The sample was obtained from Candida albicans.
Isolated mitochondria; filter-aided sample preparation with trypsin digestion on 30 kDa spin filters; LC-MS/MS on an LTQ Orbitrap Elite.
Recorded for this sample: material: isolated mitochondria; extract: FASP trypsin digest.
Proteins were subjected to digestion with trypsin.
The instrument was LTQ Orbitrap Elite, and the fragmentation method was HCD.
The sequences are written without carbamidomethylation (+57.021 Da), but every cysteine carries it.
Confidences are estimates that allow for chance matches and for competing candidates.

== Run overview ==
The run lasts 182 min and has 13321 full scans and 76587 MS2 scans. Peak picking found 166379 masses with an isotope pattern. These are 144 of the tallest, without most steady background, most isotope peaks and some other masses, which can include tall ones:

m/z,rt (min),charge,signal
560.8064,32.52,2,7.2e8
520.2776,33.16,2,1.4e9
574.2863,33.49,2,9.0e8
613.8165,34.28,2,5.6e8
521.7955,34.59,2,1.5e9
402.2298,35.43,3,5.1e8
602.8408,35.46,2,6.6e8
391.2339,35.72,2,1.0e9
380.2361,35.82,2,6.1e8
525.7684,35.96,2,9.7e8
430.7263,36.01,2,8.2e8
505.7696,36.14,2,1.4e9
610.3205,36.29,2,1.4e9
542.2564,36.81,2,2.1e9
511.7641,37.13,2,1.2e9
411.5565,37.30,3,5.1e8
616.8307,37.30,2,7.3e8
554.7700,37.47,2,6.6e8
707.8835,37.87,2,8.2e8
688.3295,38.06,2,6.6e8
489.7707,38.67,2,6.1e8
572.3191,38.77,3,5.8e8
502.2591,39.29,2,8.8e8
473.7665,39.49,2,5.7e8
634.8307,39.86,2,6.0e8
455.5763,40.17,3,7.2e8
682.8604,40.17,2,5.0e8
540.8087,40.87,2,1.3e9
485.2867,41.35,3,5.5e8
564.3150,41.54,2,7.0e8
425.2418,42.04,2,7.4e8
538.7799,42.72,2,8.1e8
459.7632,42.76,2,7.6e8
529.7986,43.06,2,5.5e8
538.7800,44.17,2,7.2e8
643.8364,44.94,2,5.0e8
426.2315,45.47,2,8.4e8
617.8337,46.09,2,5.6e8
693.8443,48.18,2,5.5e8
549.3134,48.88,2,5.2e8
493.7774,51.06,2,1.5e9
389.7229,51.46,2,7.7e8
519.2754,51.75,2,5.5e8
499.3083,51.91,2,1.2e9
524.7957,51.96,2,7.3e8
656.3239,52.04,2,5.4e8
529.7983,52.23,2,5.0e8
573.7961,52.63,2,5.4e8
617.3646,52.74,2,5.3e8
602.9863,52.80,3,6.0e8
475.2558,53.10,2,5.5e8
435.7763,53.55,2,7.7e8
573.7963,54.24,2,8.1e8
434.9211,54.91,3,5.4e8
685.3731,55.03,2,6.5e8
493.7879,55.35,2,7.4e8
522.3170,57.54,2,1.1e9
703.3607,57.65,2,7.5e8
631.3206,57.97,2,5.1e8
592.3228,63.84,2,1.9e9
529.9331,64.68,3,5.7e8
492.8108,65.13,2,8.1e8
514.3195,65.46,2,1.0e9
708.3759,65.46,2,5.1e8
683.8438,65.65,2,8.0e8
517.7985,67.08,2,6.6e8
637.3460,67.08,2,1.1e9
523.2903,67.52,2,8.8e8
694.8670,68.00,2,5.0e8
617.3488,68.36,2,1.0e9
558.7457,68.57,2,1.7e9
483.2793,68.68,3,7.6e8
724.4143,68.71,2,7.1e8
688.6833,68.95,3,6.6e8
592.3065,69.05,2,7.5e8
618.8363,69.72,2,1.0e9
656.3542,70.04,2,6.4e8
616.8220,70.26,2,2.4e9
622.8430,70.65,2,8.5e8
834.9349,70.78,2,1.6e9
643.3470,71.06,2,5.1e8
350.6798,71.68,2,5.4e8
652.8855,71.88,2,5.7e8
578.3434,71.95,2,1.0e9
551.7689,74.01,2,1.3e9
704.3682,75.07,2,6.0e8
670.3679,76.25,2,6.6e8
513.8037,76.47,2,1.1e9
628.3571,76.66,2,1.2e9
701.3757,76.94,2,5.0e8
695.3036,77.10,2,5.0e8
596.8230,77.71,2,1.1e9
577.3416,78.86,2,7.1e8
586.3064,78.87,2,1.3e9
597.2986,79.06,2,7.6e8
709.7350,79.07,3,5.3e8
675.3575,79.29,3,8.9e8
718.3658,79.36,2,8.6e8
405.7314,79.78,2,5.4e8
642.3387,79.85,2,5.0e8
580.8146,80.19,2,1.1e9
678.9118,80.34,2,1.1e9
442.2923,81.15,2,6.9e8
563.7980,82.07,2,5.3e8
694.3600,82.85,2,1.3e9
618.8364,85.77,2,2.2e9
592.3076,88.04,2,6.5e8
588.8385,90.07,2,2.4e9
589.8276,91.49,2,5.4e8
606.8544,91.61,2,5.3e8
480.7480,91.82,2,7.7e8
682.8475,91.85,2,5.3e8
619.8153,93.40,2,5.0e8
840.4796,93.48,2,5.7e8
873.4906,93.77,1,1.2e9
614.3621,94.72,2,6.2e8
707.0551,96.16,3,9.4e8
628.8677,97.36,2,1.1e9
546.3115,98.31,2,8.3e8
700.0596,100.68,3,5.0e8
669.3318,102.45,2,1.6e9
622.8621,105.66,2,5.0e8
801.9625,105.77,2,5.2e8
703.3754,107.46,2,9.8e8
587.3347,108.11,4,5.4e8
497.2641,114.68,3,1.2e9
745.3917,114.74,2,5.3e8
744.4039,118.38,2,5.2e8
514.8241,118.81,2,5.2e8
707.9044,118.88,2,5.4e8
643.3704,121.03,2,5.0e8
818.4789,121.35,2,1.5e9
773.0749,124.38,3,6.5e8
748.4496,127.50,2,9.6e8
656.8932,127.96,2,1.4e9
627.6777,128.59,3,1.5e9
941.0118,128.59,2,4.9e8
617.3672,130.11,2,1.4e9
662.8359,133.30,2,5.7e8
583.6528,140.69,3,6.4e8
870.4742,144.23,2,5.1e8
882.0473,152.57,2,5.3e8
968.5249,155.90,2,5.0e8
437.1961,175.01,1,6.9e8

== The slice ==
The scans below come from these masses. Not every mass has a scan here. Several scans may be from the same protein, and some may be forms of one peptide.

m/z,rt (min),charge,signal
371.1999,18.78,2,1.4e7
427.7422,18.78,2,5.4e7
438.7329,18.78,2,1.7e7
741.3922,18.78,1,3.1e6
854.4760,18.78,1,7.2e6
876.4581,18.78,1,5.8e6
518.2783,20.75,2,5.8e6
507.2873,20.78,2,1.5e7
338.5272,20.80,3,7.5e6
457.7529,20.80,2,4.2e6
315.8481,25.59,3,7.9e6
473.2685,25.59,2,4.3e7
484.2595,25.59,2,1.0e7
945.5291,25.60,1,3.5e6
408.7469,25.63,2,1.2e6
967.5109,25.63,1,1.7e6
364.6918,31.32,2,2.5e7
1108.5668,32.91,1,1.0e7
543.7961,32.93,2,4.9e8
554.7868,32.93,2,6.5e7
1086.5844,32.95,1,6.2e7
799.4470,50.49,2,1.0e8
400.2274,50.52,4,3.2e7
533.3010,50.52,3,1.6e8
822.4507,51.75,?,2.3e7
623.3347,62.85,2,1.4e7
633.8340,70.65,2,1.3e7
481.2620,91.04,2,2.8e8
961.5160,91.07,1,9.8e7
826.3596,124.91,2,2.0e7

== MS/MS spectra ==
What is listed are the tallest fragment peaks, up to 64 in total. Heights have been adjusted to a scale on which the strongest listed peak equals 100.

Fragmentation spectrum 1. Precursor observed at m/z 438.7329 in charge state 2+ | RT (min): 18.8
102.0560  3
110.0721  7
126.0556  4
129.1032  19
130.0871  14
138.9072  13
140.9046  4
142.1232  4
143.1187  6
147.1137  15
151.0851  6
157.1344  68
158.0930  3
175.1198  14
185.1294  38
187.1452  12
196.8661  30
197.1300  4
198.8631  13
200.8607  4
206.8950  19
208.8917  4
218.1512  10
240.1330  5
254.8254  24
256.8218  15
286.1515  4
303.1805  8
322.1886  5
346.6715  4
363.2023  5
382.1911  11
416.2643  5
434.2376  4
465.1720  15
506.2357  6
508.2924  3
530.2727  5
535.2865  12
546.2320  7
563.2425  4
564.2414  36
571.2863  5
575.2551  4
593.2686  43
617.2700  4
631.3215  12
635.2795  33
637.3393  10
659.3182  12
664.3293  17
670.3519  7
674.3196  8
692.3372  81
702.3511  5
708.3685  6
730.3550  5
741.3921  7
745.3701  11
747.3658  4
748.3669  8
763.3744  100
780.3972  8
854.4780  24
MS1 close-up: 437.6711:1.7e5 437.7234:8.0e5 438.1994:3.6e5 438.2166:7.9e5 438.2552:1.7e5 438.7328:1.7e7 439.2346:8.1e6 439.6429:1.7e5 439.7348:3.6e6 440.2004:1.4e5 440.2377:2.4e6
Labelled peaks: 147.1137 -> y1 +K, 218.1512 -> y2 +A, 506.2357 -> y4 +HE[Cation:Na], 593.2686 -> y5 +S, 692.3372 -> y6 +V, 346.6715 -> y6²⁺, 763.3744 -> y7 +A, 382.1911 -> y7²⁺, 185.1294 -> b2 +LA, 508.2924 -> b5 +VSH, 659.3182 -> b6 +E[Cation:Na], 730.3550 -> b7 +A, 129.1032 -> y1-H2O, 130.0871 -> y1-NH3, 575.2551 -> y5-H2O, 745.3701 -> y7-H2O, 157.1344 -> a2, 631.3215 -> a6, 110.0721 -> imm H
Suggested sequence: LAVSHEAK with a sodium ion in place of a proton (+21.982 Da); the site is not settled [good, 90%]
From: ATP synthase subunit 4 (ATP4, Q59ZE0)

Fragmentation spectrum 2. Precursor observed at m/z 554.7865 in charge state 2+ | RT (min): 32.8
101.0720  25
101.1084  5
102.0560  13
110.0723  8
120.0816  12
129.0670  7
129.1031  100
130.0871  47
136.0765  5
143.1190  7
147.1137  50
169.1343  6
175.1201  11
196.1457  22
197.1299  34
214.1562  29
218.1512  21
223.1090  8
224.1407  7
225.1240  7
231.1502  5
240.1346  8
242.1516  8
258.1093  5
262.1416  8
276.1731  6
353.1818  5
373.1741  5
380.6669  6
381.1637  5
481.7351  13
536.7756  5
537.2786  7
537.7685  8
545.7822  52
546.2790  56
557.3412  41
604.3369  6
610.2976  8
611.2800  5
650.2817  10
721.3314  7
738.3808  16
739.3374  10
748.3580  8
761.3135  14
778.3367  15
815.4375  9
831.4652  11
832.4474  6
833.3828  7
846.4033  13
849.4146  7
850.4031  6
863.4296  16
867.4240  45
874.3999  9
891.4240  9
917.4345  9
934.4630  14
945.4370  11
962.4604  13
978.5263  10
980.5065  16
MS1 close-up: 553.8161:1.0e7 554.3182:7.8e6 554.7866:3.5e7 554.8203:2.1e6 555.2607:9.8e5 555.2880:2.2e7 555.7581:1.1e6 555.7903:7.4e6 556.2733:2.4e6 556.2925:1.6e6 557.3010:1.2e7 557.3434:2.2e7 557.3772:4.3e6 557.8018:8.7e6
Labelled peaks: 147.1137 -> y1 +K, 218.1512 -> y2 +A, 738.3808 -> y6, 867.4240 -> y7 +E, 980.5065 -> y8 +L, 242.1516 -> b2 +QL, 650.2817 -> b5 +EQE[Cation:Na], 778.3367 -> b6 +Q, 891.4240 -> b7 +L, 962.4604 -> b8 +A, 129.1031 -> y1-H2O, 130.0871 -> y1-NH3, 849.4146 -> y7-H2O, 850.4031 -> y7-NH3, 224.1407 -> b2-H2O, 225.1240 -> b2-NH3, 353.1818 -> b3-H2O, 761.3135 -> b6-NH3, 874.3999 -> b7-NH3, 945.4370 -> b8-NH3, 101.0720 -> a1, 214.1562 -> a2, 863.4296 -> a7, 934.4630 -> a8, 545.7822 -> parent-H2O²⁺, 546.2790 -> parent-NH3²⁺, 258.1093 -> EQ internal, 101.1084 -> imm K, 102.0560 -> imm E
Suggested sequence: QLEQEQLAK plus a sodium ion in place of a proton (+21.982 Da), site not determined [good, 90%]
From: ATP synthase subunit 4 (ATP4, Q59ZE0)

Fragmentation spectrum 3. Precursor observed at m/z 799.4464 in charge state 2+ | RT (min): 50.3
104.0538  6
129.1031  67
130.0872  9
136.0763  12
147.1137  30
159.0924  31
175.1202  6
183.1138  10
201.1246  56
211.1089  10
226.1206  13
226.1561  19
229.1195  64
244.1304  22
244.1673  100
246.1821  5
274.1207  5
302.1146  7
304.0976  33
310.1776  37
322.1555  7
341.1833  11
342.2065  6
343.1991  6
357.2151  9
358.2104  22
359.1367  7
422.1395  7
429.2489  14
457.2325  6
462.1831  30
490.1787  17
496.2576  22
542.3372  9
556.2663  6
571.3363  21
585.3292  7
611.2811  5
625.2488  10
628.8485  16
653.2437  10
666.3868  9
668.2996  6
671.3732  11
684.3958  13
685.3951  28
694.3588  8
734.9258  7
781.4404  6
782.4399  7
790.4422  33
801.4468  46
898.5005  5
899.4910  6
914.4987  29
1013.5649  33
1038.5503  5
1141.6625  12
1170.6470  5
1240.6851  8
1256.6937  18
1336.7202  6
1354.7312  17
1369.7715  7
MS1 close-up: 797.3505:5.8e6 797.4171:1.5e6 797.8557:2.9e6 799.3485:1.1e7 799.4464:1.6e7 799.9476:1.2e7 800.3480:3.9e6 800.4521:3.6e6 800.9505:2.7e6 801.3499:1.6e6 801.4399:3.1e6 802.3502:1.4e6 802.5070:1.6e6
Labelled peaks: 147.1137 -> y1 +K, 244.1673 -> y2 +P, 358.2104 -> y3 +N, 429.2489 -> y4 +A, 542.3372 -> y5 +I, 671.3732 -> y6 +E, 914.4987 -> y8 +DK, 1013.5649 -> y9 +V, 1141.6625 -> y10 +K, 571.3363 -> y10²⁺, 1256.6937 -> y11 +D, 628.8485 -> y11²⁺, 1369.7715 -> y12 +I, 685.3951 -> y12²⁺, 734.9258 -> y13²⁺ +V, 229.1195 -> b2 +EV, 342.2065 -> b3 +I, 457.2325 -> b4 +D, 585.3292 -> b5 +K, 684.3958 -> b6 +V, 1240.6851 -> b11, 1354.7312 -> b12 +N, 129.1031 -> y1-H2O, 130.0872 -> y1-NH3, 226.1561 -> y2-H2O, 341.1833 -> y3-NH3, 782.4399 -> y7-NH3, 211.1089 -> b2-H2O, 666.3868 -> b6-H2O, 1038.5503 -> b9-H2O, 1336.7202 -> b12-H2O, 201.1246 -> a2, 790.4422 -> parent-H2O²⁺, 244.1304 -> DK internal, 343.1991 -> DKV internal, 357.2151 -> IDK internal
Suggested sequence: EVIDKVDKEIANPK [firm, 99%]
From: ATP synthase subunit 4 (ATP4, Q59ZE0)

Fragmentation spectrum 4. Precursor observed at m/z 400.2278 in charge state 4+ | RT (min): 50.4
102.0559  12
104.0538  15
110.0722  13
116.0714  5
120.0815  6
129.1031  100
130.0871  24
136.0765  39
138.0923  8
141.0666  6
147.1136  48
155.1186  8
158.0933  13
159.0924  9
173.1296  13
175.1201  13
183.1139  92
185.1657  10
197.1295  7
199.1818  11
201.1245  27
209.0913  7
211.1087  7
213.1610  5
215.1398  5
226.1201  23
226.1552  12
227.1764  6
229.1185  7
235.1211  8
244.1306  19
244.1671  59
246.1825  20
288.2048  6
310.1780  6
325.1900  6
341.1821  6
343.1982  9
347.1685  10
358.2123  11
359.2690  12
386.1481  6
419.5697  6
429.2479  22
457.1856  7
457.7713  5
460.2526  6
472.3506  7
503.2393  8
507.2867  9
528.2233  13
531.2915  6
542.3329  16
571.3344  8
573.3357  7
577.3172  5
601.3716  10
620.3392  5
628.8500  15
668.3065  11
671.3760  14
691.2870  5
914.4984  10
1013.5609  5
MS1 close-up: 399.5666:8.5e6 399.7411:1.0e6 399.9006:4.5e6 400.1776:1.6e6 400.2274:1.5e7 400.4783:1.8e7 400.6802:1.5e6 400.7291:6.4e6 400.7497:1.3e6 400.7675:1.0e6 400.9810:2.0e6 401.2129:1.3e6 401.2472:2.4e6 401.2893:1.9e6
Same neutral mass as scan 3, at another charge and at about the same time. Recurring here: scan 3's y3, y4, y5, y6, y8, y9, y10²⁺ and y11²⁺.
Labelled peaks: 147.1136 -> y1 +K, 244.1671 -> y2 +P, 358.2123 -> y3 +N, 429.2479 -> y4 +A, 542.3329 -> y5 +I, 671.3760 -> y6 +E, 914.4984 -> y8 +DK, 1013.5609 -> y9 +V, 507.2867 -> y9²⁺, 571.3344 -> y10²⁺ +K, 628.8500 -> y11²⁺ +D, 419.5697 -> y11³⁺, 343.1982 -> y12⁴⁺ +I, 229.1185 -> b2 +EV, 129.1031 -> y1-H2O, 130.0871 -> y1-NH3, 226.1552 -> y2-H2O, 341.1821 -> y3-NH3, 620.3392 -> y11-NH3²⁺, 211.1087 -> b2-H2O, 102.0559 -> a1, 201.1245 -> a2
Suggested sequence: EVIDKVDKEIANPK [firm, 99%]
From: ATP synthase subunit 4 (ATP4, Q59ZE0)

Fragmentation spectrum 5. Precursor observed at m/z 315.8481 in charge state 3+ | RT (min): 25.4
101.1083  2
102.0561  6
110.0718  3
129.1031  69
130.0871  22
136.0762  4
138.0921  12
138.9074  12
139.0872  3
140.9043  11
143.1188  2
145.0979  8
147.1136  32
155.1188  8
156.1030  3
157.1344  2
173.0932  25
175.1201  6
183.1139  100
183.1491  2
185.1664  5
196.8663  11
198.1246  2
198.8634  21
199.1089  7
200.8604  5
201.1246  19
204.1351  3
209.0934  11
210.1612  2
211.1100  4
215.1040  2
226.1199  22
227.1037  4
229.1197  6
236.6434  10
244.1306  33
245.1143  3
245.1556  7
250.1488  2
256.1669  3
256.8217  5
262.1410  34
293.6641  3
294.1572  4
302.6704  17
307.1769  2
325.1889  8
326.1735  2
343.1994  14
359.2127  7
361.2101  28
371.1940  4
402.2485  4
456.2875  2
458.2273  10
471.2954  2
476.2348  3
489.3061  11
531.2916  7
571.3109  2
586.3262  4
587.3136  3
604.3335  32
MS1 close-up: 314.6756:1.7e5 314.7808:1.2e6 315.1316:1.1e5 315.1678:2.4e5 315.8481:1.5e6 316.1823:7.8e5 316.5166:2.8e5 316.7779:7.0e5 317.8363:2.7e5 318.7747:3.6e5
Against scan 3, the neutral mass is about 652.36 Da lighter. The peaks in common include that scan's b2 and y1. Shifted by that mass, divided by the ion's charge: that scan's y8 to 262.1410 (y2 here), y9 to 361.2101 (y3 here), y10 to 489.3061 (y4 here), y10²⁺ to 245.1556 (y4²⁺ here), y11 to 604.3335 (y5 here).
Labelled peaks: 147.1136 -> y1 +K, 262.1410 -> y2 +D, 361.2101 -> y3 +V, 489.3061 -> y4 +K, 245.1556 -> y4²⁺, 604.3335 -> y5 +D, 302.6704 -> y5²⁺, 359.2127 -> y6²⁺ +I, 229.1197 -> b2 +EV, 129.1031 -> y1-H2O, 130.0871 -> y1-NH3, 244.1306 -> y2-H2O, 245.1143 -> y2-NH3, 343.1994 -> y3-H2O, 471.2954 -> y4-H2O, 236.6434 -> y4-NH3²⁺, 586.3262 -> y5-H2O, 293.6641 -> y5-H2O²⁺, 294.1572 -> y5-NH3²⁺, 211.1100 -> b2-H2O, 102.0561 -> a1, 201.1246 -> a2, 215.1040 -> VD internal, 456.2875 -> VIDK internal, 458.2273 -> DKVD internal, 101.1083 -> imm K
Suggested sequence: EVIDKVDK [firm, 99%]
From: ATP synthase subunit 4 (ATP4, Q59ZE0)

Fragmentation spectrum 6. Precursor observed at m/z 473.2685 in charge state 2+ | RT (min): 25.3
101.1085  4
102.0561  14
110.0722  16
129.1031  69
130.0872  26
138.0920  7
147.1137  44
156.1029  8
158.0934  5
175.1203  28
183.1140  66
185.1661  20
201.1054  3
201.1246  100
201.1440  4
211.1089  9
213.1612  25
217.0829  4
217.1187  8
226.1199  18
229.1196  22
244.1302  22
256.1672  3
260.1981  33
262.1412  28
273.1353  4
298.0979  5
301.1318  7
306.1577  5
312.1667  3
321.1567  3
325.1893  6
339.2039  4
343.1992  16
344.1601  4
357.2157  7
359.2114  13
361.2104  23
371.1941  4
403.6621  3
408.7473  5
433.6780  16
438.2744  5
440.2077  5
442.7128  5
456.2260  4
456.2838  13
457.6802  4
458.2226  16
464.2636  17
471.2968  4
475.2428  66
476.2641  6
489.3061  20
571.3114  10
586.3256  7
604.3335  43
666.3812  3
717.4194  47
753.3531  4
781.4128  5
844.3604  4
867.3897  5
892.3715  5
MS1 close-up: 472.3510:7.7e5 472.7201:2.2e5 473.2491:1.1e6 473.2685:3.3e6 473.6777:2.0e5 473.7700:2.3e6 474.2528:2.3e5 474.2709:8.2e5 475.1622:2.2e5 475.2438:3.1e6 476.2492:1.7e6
Same neutral mass as scan 5, in a different charge state and at about the same time. Recurring here: scan 5's b2, y1, y2, y3, y4, y5 and y6²⁺.
Labelled peaks: 147.1137 -> y1 +K, 262.1412 -> y2 +D, 361.2104 -> y3 +V, 489.3061 -> y4 +K, 604.3335 -> y5 +D, 717.4194 -> y6 +I, 359.2114 -> y6²⁺, 408.7473 -> y7²⁺ +V, 229.1196 -> b2 +EV, 129.1031 -> y1-H2O, 130.0872 -> y1-NH3, 244.1302 -> y2-H2O, 343.1992 -> y3-H2O, 471.2968 -> y4-H2O, 586.3256 -> y5-H2O, 211.1089 -> b2-H2O, 666.3812 -> b6-H2O, 781.4128 -> b7-H2O, 102.0561 -> a1, 201.1246 -> a2, 464.2636 -> parent-H2O²⁺, 185.1661 -> VI-CO internal, 213.1612 -> VI internal, 357.2157 -> IDK internal, 456.2838 -> VIDK internal, 101.1085 -> imm K
Suggested sequence: EVIDKVDK [firm, 99%]
From: ATP synthase subunit 4 (ATP4, Q59ZE0)

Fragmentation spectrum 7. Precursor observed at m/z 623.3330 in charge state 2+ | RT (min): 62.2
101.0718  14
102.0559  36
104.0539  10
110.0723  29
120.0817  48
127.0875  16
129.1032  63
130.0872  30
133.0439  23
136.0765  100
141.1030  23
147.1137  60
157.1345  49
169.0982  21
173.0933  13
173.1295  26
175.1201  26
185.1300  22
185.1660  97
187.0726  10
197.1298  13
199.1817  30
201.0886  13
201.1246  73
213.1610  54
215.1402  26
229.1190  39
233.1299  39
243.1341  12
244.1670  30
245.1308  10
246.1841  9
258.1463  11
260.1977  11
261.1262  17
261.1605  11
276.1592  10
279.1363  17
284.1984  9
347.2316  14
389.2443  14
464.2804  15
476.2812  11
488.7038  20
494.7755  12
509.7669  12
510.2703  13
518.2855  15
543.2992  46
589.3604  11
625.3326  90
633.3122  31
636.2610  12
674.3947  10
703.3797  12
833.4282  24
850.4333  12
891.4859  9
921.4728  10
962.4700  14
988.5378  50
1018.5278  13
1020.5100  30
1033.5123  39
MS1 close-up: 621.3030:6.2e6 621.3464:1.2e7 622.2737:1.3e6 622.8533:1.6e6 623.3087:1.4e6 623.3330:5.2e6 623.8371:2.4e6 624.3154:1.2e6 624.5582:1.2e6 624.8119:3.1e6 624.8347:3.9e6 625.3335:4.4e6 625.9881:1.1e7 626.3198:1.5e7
Labelled peaks: 147.1137 -> y1 +K, 276.1592 -> y2 +E, 389.2443 -> y3 +I, 518.2855 -> y4 +E, 633.3122 -> y5 +N[Deamidated], 833.4282 -> y7 +SL, 962.4700 -> y8 +E, 1033.5123 -> y9 +A, 213.1610 -> b2 +VL, 284.1984 -> b3 +A, 129.1032 -> y1-H2O, 130.0872 -> y1-NH3, 258.1463 -> y2-H2O, 185.1660 -> a2, 102.0559 -> imm E
Suggested sequence: VLAESLN[Deamidated]EIEK [firm, 99%]
From: ATP synthase subunit 4 (ATP4, Q59ZE0)

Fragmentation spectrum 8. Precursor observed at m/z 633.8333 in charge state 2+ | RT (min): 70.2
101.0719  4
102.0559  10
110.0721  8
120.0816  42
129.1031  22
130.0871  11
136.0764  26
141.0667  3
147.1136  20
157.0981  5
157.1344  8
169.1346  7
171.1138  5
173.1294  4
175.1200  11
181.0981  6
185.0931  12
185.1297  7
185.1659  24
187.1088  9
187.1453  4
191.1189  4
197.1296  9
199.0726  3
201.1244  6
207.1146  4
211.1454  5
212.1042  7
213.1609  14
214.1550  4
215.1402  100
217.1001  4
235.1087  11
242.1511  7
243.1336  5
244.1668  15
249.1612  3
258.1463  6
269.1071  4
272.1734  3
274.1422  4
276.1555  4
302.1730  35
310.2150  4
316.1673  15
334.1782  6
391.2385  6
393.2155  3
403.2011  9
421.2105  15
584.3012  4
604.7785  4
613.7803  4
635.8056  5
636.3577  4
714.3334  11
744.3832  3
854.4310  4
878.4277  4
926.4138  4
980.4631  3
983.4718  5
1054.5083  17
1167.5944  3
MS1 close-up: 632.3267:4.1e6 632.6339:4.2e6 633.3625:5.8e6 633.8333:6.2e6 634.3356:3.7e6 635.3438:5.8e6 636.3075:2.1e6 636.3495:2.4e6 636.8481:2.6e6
Relative to scan 7, the neutral mass is about 21.00 Da heavier. The peaks in common include that scan's b2, y1 and y2. Moved by the same mass: scan 7's y7 to 854.4310, y8 to 983.4718, y9 to 1054.5083.
Labelled peaks: 147.1136 -> y1 +K, 276.1555 -> y2 +E, 854.4310 -> y7, 983.4718 -> y8 +E, 1054.5083 -> y9 +A, 1167.5944 -> y10 +L, 584.3012 -> y10²⁺, 213.1609 -> b2 +VL, 878.4277 -> b8, 129.1031 -> y1-H2O, 130.0871 -> y1-NH3, 258.1463 -> y2-H2O, 185.1659 -> a2, 102.0559 -> imm E
Suggested sequence: VLAESLNEIEK with a sodium ion in place of a proton (+21.982 Da); the site is not settled [good, 90%]
From: ATP synthase subunit 4 (ATP4, Q59ZE0)

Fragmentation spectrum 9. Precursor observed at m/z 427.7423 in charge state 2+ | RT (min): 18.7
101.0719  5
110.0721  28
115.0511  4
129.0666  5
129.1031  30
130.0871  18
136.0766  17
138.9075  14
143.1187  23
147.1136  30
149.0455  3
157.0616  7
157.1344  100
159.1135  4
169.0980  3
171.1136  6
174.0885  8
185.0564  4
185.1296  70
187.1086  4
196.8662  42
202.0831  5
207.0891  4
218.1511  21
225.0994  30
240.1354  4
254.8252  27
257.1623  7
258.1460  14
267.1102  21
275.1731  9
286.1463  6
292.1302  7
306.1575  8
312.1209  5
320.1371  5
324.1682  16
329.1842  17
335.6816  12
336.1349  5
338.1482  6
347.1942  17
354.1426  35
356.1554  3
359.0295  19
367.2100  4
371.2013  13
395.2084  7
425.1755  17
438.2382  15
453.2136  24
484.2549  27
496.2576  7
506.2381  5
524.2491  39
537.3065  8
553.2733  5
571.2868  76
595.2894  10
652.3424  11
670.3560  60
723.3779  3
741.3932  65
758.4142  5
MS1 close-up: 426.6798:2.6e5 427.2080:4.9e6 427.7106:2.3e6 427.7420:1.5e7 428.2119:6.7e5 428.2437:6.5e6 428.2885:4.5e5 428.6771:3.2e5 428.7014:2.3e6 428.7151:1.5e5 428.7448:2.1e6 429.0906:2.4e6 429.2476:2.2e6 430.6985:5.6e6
Relative to scan 1, this peptide measures about 21.98 Da lighter. Recurring here: scan 1's b2, y1 and y2. Moved by the same mass, divided by the ion's charge: that scan's y4 to 484.2549, y5 to 571.2868, y6 to 670.3560, y6²⁺ to 335.6816, y7 to 741.3932.
Labelled peaks: 147.1136 -> y1 +K, 218.1511 -> y2 +A, 347.1942 -> y3 +E, 484.2549 -> y4 +H, 571.2868 -> y5 +S, 286.1463 -> y5²⁺, 670.3560 -> y6 +V, 335.6816 -> y6²⁺, 741.3932 -> y7 +A, 371.2013 -> y7²⁺, 185.1296 -> b2 +LA, 129.1031 -> y1-H2O, 130.0871 -> y1-NH3, 329.1842 -> y3-H2O, 553.2733 -> y5-H2O, 652.3424 -> y6-H2O, 723.3779 -> y7-H2O, 157.1344 -> a2, 143.1187 -> AV-CO internal, 159.1135 -> VS-CO internal, 169.0980 -> VS-H2O internal, 171.1136 -> AV internal, 187.1086 -> VS internal, 207.0891 -> SH-H2O internal, 225.0994 -> SH internal, 240.1354 -> AVS-H2O internal, 258.1460 -> AVS internal, 267.1102 -> HE internal, 306.1575 -> VSH-H2O internal, 320.1371 -> HEA-H2O internal, 324.1682 -> VSH internal, 336.1349 -> SHE-H2O internal, 338.1482 -> HEA internal, 354.1426 -> SHE internal, 395.2084 -> AVSH internal, 453.2136 -> VSHE internal, 110.0721 -> imm H
Suggested sequence: LAVSHEAK [firm, 99%]
From: ATP synthase subunit 4 (ATP4, Q59ZE0)

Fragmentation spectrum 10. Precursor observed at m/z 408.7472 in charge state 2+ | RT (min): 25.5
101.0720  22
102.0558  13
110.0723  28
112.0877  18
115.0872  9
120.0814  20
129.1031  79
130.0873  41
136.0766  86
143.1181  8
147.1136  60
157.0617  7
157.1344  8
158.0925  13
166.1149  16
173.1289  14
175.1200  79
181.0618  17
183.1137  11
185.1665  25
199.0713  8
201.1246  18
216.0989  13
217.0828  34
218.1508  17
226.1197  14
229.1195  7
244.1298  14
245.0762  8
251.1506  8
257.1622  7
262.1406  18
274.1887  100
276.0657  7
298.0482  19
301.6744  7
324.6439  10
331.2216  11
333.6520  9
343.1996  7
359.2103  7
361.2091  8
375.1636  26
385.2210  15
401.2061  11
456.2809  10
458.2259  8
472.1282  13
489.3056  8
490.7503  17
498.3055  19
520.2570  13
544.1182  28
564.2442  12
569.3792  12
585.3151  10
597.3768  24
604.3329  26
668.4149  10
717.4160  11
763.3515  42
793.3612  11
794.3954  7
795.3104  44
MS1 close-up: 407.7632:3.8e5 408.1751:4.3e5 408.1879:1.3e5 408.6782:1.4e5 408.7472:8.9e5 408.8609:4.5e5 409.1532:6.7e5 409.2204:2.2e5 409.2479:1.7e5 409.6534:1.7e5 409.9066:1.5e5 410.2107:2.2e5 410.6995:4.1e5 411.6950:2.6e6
Compared with scan 6, this peptide measures about 129.04 Da lighter. Shared peaks include that scan's y1, y2, y3, y4, y5, y6 and y6²⁺.
Labelled peaks: 147.1136 -> y1 +K, 262.1406 -> y2 +D, 361.2091 -> y3 +V, 489.3056 -> y4 +K, 604.3329 -> y5 +D, 717.4160 -> y6 +I, 359.2103 -> y6²⁺, 456.2809 -> b4, 129.1031 -> y1-H2O, 130.0873 -> y1-NH3, 244.1298 -> y2-H2O, 343.1996 -> y3-H2O, 185.1665 -> a2
Suggested sequence: VIDKVDK [firm, 99%]
From: ATP synthase subunit 4 (ATP4, Q59ZE0)

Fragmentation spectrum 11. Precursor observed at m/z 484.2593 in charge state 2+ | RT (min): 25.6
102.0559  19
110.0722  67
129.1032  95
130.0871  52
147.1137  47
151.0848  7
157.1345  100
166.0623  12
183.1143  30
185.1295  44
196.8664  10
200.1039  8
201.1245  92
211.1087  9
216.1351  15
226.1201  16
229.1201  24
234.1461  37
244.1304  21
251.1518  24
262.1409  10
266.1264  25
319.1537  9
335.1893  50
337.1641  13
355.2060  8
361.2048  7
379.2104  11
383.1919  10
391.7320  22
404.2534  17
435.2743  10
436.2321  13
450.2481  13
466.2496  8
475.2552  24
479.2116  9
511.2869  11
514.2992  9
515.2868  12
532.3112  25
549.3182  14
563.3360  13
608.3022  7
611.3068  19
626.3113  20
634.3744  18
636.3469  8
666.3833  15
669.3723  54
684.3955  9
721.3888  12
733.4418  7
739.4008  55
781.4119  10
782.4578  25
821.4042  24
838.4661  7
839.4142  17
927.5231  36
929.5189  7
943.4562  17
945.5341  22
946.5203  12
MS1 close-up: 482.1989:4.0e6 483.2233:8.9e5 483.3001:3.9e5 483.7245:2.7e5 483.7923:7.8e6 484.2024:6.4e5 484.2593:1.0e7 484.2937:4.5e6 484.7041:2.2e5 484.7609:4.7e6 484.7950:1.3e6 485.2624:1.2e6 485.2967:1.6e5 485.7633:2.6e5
Against scan 5, this peptide measures about 21.98 Da heavier. The peaks in common include that scan's b2, y1, y2 and y3. Moved by the same mass: scan 5's y5 to 626.3113.
Labelled peaks: 147.1137 -> y1 +K, 262.1409 -> y2 +D, 361.2048 -> y3 +V, 626.3113 -> y5 +D[Cation:Na]K, 739.4008 -> y6 +I, 838.4661 -> y7 +V, 229.1201 -> b2 +EV, 479.2116 -> b4 +ID[Cation:Na], 821.4042 -> b7 +KVD, 129.1032 -> y1-H2O, 130.0871 -> y1-NH3, 244.1304 -> y2-H2O, 608.3022 -> y5-H2O, 721.3888 -> y6-H2O, 211.1087 -> b2-H2O, 102.0559 -> a1, 201.1245 -> a2, 475.2552 -> parent-H2O²⁺
Suggested sequence: EVIDKVDK + a sodium ion in place of a proton (+21.982 Da) (site open) [good, 90%]
From: ATP synthase subunit 4 (ATP4, Q59ZE0)

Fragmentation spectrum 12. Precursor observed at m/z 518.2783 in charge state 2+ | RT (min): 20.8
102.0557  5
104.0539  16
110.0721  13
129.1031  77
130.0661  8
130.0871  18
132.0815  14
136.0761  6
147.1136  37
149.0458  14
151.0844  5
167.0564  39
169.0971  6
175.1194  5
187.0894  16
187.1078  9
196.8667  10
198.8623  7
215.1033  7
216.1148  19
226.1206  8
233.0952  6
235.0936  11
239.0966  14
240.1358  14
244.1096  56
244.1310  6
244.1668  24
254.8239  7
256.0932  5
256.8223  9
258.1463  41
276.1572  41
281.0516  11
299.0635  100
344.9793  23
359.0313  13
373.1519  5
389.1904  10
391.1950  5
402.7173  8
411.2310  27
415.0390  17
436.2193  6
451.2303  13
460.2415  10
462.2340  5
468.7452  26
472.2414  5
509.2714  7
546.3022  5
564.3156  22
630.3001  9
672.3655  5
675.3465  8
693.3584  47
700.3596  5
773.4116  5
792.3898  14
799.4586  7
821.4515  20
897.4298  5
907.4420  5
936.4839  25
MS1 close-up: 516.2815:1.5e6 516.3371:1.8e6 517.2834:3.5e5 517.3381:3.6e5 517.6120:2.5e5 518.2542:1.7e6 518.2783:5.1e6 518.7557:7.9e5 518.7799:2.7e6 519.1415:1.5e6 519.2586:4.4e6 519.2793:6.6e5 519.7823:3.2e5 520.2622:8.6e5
Labelled peaks: none made
Suggested sequence: unknown

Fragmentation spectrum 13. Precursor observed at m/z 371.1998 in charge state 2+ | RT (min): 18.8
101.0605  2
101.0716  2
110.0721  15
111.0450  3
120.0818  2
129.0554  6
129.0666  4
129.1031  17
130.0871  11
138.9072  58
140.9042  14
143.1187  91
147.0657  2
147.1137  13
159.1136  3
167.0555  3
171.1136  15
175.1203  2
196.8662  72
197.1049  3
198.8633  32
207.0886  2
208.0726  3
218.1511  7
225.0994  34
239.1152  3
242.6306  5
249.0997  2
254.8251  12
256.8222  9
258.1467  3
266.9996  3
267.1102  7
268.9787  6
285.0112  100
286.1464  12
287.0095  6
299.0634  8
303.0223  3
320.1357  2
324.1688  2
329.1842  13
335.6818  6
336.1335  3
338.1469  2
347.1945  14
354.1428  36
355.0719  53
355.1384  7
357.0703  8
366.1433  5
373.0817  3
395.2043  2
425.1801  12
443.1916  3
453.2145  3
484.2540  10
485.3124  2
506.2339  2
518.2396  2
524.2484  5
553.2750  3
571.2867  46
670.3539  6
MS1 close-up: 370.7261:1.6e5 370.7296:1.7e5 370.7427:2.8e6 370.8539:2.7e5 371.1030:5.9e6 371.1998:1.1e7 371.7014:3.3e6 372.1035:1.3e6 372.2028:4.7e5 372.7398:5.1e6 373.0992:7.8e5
Against scan 9, the neutral mass is about 113.09 Da lighter. The two peak together, so the shorter may have broken off the longer in the ion source. Recurring here: that scan's y1, y2, y3, y4, y5, y5²⁺, y6 and y6²⁺.
Labelled peaks: 147.1137 -> y1 +K, 218.1511 -> y2 +A, 347.1945 -> y3 +E, 484.2540 -> y4 +H, 242.6306 -> y4²⁺, 571.2867 -> y5 +S, 286.1464 -> y5²⁺, 670.3539 -> y6 +V, 335.6818 -> y6²⁺, 171.1136 -> b2 +AV, 258.1467 -> b3 +S, 395.2043 -> b4 +H, 524.2484 -> b5 +E, 129.1031 -> y1-H2O, 130.0871 -> y1-NH3, 329.1842 -> y3-H2O, 553.2750 -> y5-H2O, 506.2339 -> b5-H2O, 143.1187 -> a2, 320.1357 -> HEA-H2O internal, 324.1688 -> VSH internal, 336.1335 -> SHE-H2O internal, 338.1469 -> HEA internal, 354.1428 -> SHE internal, 425.1801 -> SHEA internal, 453.2145 -> VSHE internal, 110.0721 -> imm H
Suggested sequence: AVSHEAK [firm, 99%]
From: ATP synthase subunit 4 (ATP4, Q59ZE0)

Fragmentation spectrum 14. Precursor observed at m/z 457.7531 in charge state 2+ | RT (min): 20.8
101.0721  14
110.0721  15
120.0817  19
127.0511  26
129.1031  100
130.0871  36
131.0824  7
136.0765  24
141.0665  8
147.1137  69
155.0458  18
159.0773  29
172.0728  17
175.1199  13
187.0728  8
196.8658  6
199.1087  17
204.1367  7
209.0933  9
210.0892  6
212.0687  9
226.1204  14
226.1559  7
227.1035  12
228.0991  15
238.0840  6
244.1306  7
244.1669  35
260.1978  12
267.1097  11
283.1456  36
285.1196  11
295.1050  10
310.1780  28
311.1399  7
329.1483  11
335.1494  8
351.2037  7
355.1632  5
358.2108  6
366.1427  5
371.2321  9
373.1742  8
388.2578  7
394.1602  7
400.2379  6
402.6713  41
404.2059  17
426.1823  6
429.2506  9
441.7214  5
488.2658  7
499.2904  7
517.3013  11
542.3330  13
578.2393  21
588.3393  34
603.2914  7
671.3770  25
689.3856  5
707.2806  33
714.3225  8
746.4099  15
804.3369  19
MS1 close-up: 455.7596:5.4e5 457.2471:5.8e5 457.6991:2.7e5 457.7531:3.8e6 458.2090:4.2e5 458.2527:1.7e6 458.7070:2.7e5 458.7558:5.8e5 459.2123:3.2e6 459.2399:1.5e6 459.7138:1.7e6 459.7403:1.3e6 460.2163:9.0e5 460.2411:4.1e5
Relative to scan 3, the neutral mass is about 683.39 Da lighter. Recurring here: scan 3's y1, y2, y3, y4, y5 and y6.
Labelled peaks: 147.1137 -> y1 +K, 244.1669 -> y2 +P, 358.2108 -> y3 +N, 429.2506 -> y4 +A, 542.3330 -> y5 +I, 671.3770 -> y6 +E, 400.2379 -> y7²⁺ +K, 244.1306 -> b2 +DK, 373.1742 -> b3 +E, 129.1031 -> y1-H2O, 130.0871 -> y1-NH3, 226.1559 -> y2-H2O, 226.1204 -> b2-H2O, 227.1035 -> b2-NH3, 355.1632 -> b3-H2O, 371.2321 -> KEI internal
Suggested sequence: DKEIANPK [firm, 99%]
From: ATP synthase subunit 4 (ATP4, Q59ZE0)

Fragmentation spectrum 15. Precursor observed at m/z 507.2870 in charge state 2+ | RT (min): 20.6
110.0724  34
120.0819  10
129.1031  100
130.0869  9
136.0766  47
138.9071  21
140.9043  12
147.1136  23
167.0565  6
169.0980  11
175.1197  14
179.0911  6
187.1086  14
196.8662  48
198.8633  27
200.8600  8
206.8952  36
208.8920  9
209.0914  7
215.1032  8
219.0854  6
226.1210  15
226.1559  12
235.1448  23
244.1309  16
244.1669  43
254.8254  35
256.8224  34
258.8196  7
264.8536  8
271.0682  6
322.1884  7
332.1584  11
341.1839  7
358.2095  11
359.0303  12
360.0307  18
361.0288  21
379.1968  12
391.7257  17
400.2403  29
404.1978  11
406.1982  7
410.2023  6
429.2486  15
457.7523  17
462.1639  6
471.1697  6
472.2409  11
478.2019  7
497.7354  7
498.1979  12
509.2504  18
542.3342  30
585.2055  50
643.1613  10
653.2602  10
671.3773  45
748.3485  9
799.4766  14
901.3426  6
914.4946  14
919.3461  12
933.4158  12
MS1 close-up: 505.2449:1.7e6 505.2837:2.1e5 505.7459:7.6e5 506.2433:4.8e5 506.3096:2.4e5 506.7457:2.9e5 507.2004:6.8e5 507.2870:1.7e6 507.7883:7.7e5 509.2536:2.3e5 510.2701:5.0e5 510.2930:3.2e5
Relative to scan 14, this peptide measures about 99.07 Da heavier. The two peak together, so the shorter may have broken off the longer in the ion source. The peaks in common include that scan's y1, y2, y3, y4, y5, y6 and y7²⁺. Moved by the same mass: scan 14's b3 to 472.2409 (b4 here).
Labelled peaks: 147.1136 -> y1 +K, 244.1669 -> y2 +P, 358.2095 -> y3 +N, 429.2486 -> y4 +A, 542.3342 -> y5 +I, 671.3773 -> y6 +E, 799.4766 -> y7 +K, 400.2403 -> y7²⁺, 914.4946 -> y8 +D, 457.7523 -> y8²⁺, 215.1032 -> b2 +VD, 472.2409 -> b4 +KE, 129.1031 -> y1-H2O, 130.0869 -> y1-NH3, 226.1559 -> y2-H2O, 341.1839 -> y3-NH3, 391.7257 -> y7-NH3²⁺, 187.1086 -> a2
Suggested sequence: VDKEIANPK [firm, 99%]
From: ATP synthase subunit 4 (ATP4, Q59ZE0)

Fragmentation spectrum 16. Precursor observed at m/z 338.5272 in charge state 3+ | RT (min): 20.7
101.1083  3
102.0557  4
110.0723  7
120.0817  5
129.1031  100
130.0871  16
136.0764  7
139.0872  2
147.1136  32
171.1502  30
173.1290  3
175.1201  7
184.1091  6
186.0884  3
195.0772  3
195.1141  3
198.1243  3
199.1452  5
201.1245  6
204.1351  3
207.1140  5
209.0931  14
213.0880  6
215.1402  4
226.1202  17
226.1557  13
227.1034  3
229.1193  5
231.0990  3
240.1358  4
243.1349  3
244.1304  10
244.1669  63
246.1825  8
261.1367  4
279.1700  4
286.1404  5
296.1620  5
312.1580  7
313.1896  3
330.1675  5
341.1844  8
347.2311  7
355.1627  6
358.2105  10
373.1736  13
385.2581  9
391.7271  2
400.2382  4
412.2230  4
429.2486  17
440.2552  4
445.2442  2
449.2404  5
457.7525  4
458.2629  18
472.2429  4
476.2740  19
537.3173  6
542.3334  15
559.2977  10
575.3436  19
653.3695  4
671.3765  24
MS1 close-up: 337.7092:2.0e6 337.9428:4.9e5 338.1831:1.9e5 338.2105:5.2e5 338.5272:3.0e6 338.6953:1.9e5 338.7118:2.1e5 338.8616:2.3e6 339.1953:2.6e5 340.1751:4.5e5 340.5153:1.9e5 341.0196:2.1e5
The same neutral mass as scan 15, in a different charge state and at about the same time. Shared peaks include scan 15's y1, y2, y3, y4, y5, y6, y7²⁺ and y8²⁺.
Labelled peaks: 147.1136 -> y1 +K, 244.1669 -> y2 +P, 358.2105 -> y3 +N, 429.2486 -> y4 +A, 542.3334 -> y5 +I, 671.3765 -> y6 +E, 400.2382 -> y7²⁺ +K, 457.7525 -> y8²⁺ +D, 472.2429 -> b4, 129.1031 -> y1-H2O, 130.0871 -> y1-NH3, 226.1557 -> y2-H2O, 341.1844 -> y3-NH3, 412.2230 -> y4-NH3, 653.3695 -> y6-H2O, 391.7271 -> y7-NH3²⁺, 449.2404 -> y8-NH3²⁺, 355.1627 -> DKE-H2O internal, 373.1736 -> DKE internal, 101.1083 -> imm K, 102.0557 -> imm E
Suggested sequence: VDKEIANPK [firm, 99%]
From: ATP synthase subunit 4 (ATP4, Q59ZE0)

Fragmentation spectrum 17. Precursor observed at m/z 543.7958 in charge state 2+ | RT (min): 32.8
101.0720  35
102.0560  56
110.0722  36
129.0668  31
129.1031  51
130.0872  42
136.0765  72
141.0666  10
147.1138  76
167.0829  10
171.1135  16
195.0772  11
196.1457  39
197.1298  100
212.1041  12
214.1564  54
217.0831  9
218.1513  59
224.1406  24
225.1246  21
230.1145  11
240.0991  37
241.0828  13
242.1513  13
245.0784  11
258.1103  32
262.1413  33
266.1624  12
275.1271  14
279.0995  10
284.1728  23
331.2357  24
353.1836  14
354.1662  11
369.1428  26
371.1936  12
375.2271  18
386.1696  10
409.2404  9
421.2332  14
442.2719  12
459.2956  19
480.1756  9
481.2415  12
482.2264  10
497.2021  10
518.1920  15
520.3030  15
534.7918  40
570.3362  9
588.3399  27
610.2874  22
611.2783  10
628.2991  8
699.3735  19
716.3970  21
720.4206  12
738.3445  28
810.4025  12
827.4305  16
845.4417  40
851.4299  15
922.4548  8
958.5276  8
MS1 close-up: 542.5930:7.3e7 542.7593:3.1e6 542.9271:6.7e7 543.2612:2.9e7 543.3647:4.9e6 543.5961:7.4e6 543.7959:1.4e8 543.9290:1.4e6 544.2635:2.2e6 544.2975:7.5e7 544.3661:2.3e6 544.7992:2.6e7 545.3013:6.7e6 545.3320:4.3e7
Against scan 2, the neutral mass is about 21.98 Da lighter. The peaks in common include scan 2's b2, y1 and y2. Shifted by that mass: that scan's b5 to 628.2991, y6 to 716.3970, y7 to 845.4417, y8 to 958.5276.
Labelled peaks: 147.1138 -> y1 +K, 218.1513 -> y2 +A, 331.2357 -> y3 +L, 459.2956 -> y4 +Q, 588.3399 -> y5 +E, 716.3970 -> y6 +Q, 845.4417 -> y7 +E, 958.5276 -> y8 +L, 242.1513 -> b2 +QL, 371.1936 -> b3 +E, 628.2991 -> b5 +QE, 129.1031 -> y1-H2O, 130.0872 -> y1-NH3, 442.2719 -> y4-NH3, 699.3735 -> y6-NH3, 827.4305 -> y7-H2O, 224.1406 -> b2-H2O, 225.1246 -> b2-NH3, 353.1836 -> b3-H2O, 354.1662 -> b3-NH3, 481.2415 -> b4-H2O, 482.2264 -> b4-NH3, 610.2874 -> b5-H2O, 738.3445 -> b6-H2O, 851.4299 -> b7-H2O, 101.0720 -> a1, 214.1564 -> a2, 534.7918 -> parent-H2O²⁺, 230.1145 -> EQ-CO internal, 240.0991 -> EQ-H2O internal, 258.1103 -> EQ internal, 386.1696 -> QEQ internal, 102.0560 -> imm E
Suggested sequence: QLEQEQLAK [firm, 99%]
From: ATP synthase subunit 4 (ATP4, Q59ZE0)

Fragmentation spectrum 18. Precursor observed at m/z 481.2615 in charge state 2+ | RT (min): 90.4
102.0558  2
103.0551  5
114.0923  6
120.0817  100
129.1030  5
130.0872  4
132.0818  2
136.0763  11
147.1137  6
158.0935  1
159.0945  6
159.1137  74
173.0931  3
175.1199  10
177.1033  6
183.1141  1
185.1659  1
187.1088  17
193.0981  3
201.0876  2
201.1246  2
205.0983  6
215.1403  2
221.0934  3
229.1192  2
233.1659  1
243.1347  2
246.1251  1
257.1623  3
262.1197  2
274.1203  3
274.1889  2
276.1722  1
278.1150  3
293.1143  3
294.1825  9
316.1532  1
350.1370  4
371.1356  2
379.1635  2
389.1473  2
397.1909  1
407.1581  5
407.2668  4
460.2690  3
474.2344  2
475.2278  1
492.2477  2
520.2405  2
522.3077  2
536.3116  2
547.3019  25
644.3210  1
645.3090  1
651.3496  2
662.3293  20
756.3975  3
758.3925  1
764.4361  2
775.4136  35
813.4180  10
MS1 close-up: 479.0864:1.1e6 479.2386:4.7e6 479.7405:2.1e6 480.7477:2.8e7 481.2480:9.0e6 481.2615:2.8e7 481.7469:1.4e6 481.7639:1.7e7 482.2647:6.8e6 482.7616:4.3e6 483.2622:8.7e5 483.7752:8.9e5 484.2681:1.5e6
Labelled peaks: 175.1199 -> y1 +R, 274.1889 -> y2 +V, 460.2690 -> y3 +W, 547.3019 -> y4 +S, 662.3293 -> y5 +D, 775.4136 -> y6 +L, 187.1088 -> b2 +SV, 158.0935 -> y1-NH3, 257.1623 -> y2-NH3, 644.3210 -> y5-H2O, 645.3090 -> y5-NH3, 758.3925 -> y6-NH3, 159.1137 -> a2, 201.1246 -> LD-CO internal, 229.1192 -> LD internal, 246.1251 -> SW-CO internal, 274.1203 -> SW internal, 316.1532 -> LDS internal, 371.1356 -> DSW-H2O internal, 389.1473 -> DSW internal, 159.0945 -> imm W
Suggested sequence: SVLDSWVR [firm, 99%]
From: ATP synthase subunit 4 (ATP4, Q59ZE0)
Probably mixed in: FGGYELFK, charge 2, m/z 480.75; its peaks: 147.1137 -> y1, 205.0983 -> b2, 262.1197 -> b3, 294.1825 -> y2, 407.2668 -> y3, 536.3116 -> y4, 756.3975 -> y6, 813.4180 -> y7

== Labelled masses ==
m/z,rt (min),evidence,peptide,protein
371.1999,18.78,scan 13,AVSHEAK,ATP4
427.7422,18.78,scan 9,LAVSHEAK,ATP4
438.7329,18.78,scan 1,"LAVSHEAK and a sodium ion in place of a proton (+21.982 Da), position not fixed by the fragments",ATP4
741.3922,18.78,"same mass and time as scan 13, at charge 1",AVSHEAK,ATP4
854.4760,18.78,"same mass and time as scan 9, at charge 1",LAVSHEAK,ATP4
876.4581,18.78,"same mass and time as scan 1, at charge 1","LAVSHEAK, carrying a sodium ion in place of a proton (+21.982 Da) at an undetermined site",ATP4
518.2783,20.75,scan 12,unknown,-
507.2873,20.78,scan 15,VDKEIANPK,ATP4
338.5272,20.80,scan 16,VDKEIANPK,ATP4
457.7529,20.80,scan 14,DKEIANPK,ATP4
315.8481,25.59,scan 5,EVIDKVDK,ATP4
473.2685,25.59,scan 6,EVIDKVDK,ATP4
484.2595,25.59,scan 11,EVIDKVDK with a sodium ion in place of a proton (+21.982 Da) (unlocalised),ATP4
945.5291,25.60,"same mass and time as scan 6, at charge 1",EVIDKVDK,ATP4
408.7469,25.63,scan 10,VIDKVDK,ATP4
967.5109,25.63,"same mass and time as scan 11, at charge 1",EVIDKVDK with a sodium ion in place of a proton (+21.982 Da) (unlocalised),ATP4
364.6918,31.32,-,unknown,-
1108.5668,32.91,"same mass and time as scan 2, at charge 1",QLEQEQLAK with a sodium ion in place of a proton (+21.982 Da) (unlocalised),ATP4
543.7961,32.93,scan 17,QLEQEQLAK,ATP4
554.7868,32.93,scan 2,"QLEQEQLAK plus a sodium ion in place of a proton (+21.982 Da), site not determined",ATP4
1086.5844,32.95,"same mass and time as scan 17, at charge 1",QLEQEQLAK,ATP4
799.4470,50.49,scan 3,EVIDKVDKEIANPK,ATP4
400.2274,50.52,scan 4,EVIDKVDKEIANPK,ATP4
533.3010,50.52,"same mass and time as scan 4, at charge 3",EVIDKVDKEIANPK,ATP4
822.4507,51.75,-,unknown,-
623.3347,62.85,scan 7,VLAESLN[Deamidated]EIEK,ATP4
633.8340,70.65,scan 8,VLAESLNEIEK with a sodium ion in place of a proton (+21.982 Da) (unlocalised),ATP4
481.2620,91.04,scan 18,SVLDSWVR,ATP4
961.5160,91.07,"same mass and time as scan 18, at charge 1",SVLDSWVR,ATP4
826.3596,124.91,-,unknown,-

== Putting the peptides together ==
- Scans 1, 2, 3, 4, 5, 6, 7, 8, 9, 10, 11, 13, 14, 15, 16, 17 and 18: 10 peptides of ATP synthase subunit 4 (ATP4, Q59ZE0). These scans cover residues 169-184, 191-213 and 218-228 of its 233 residues.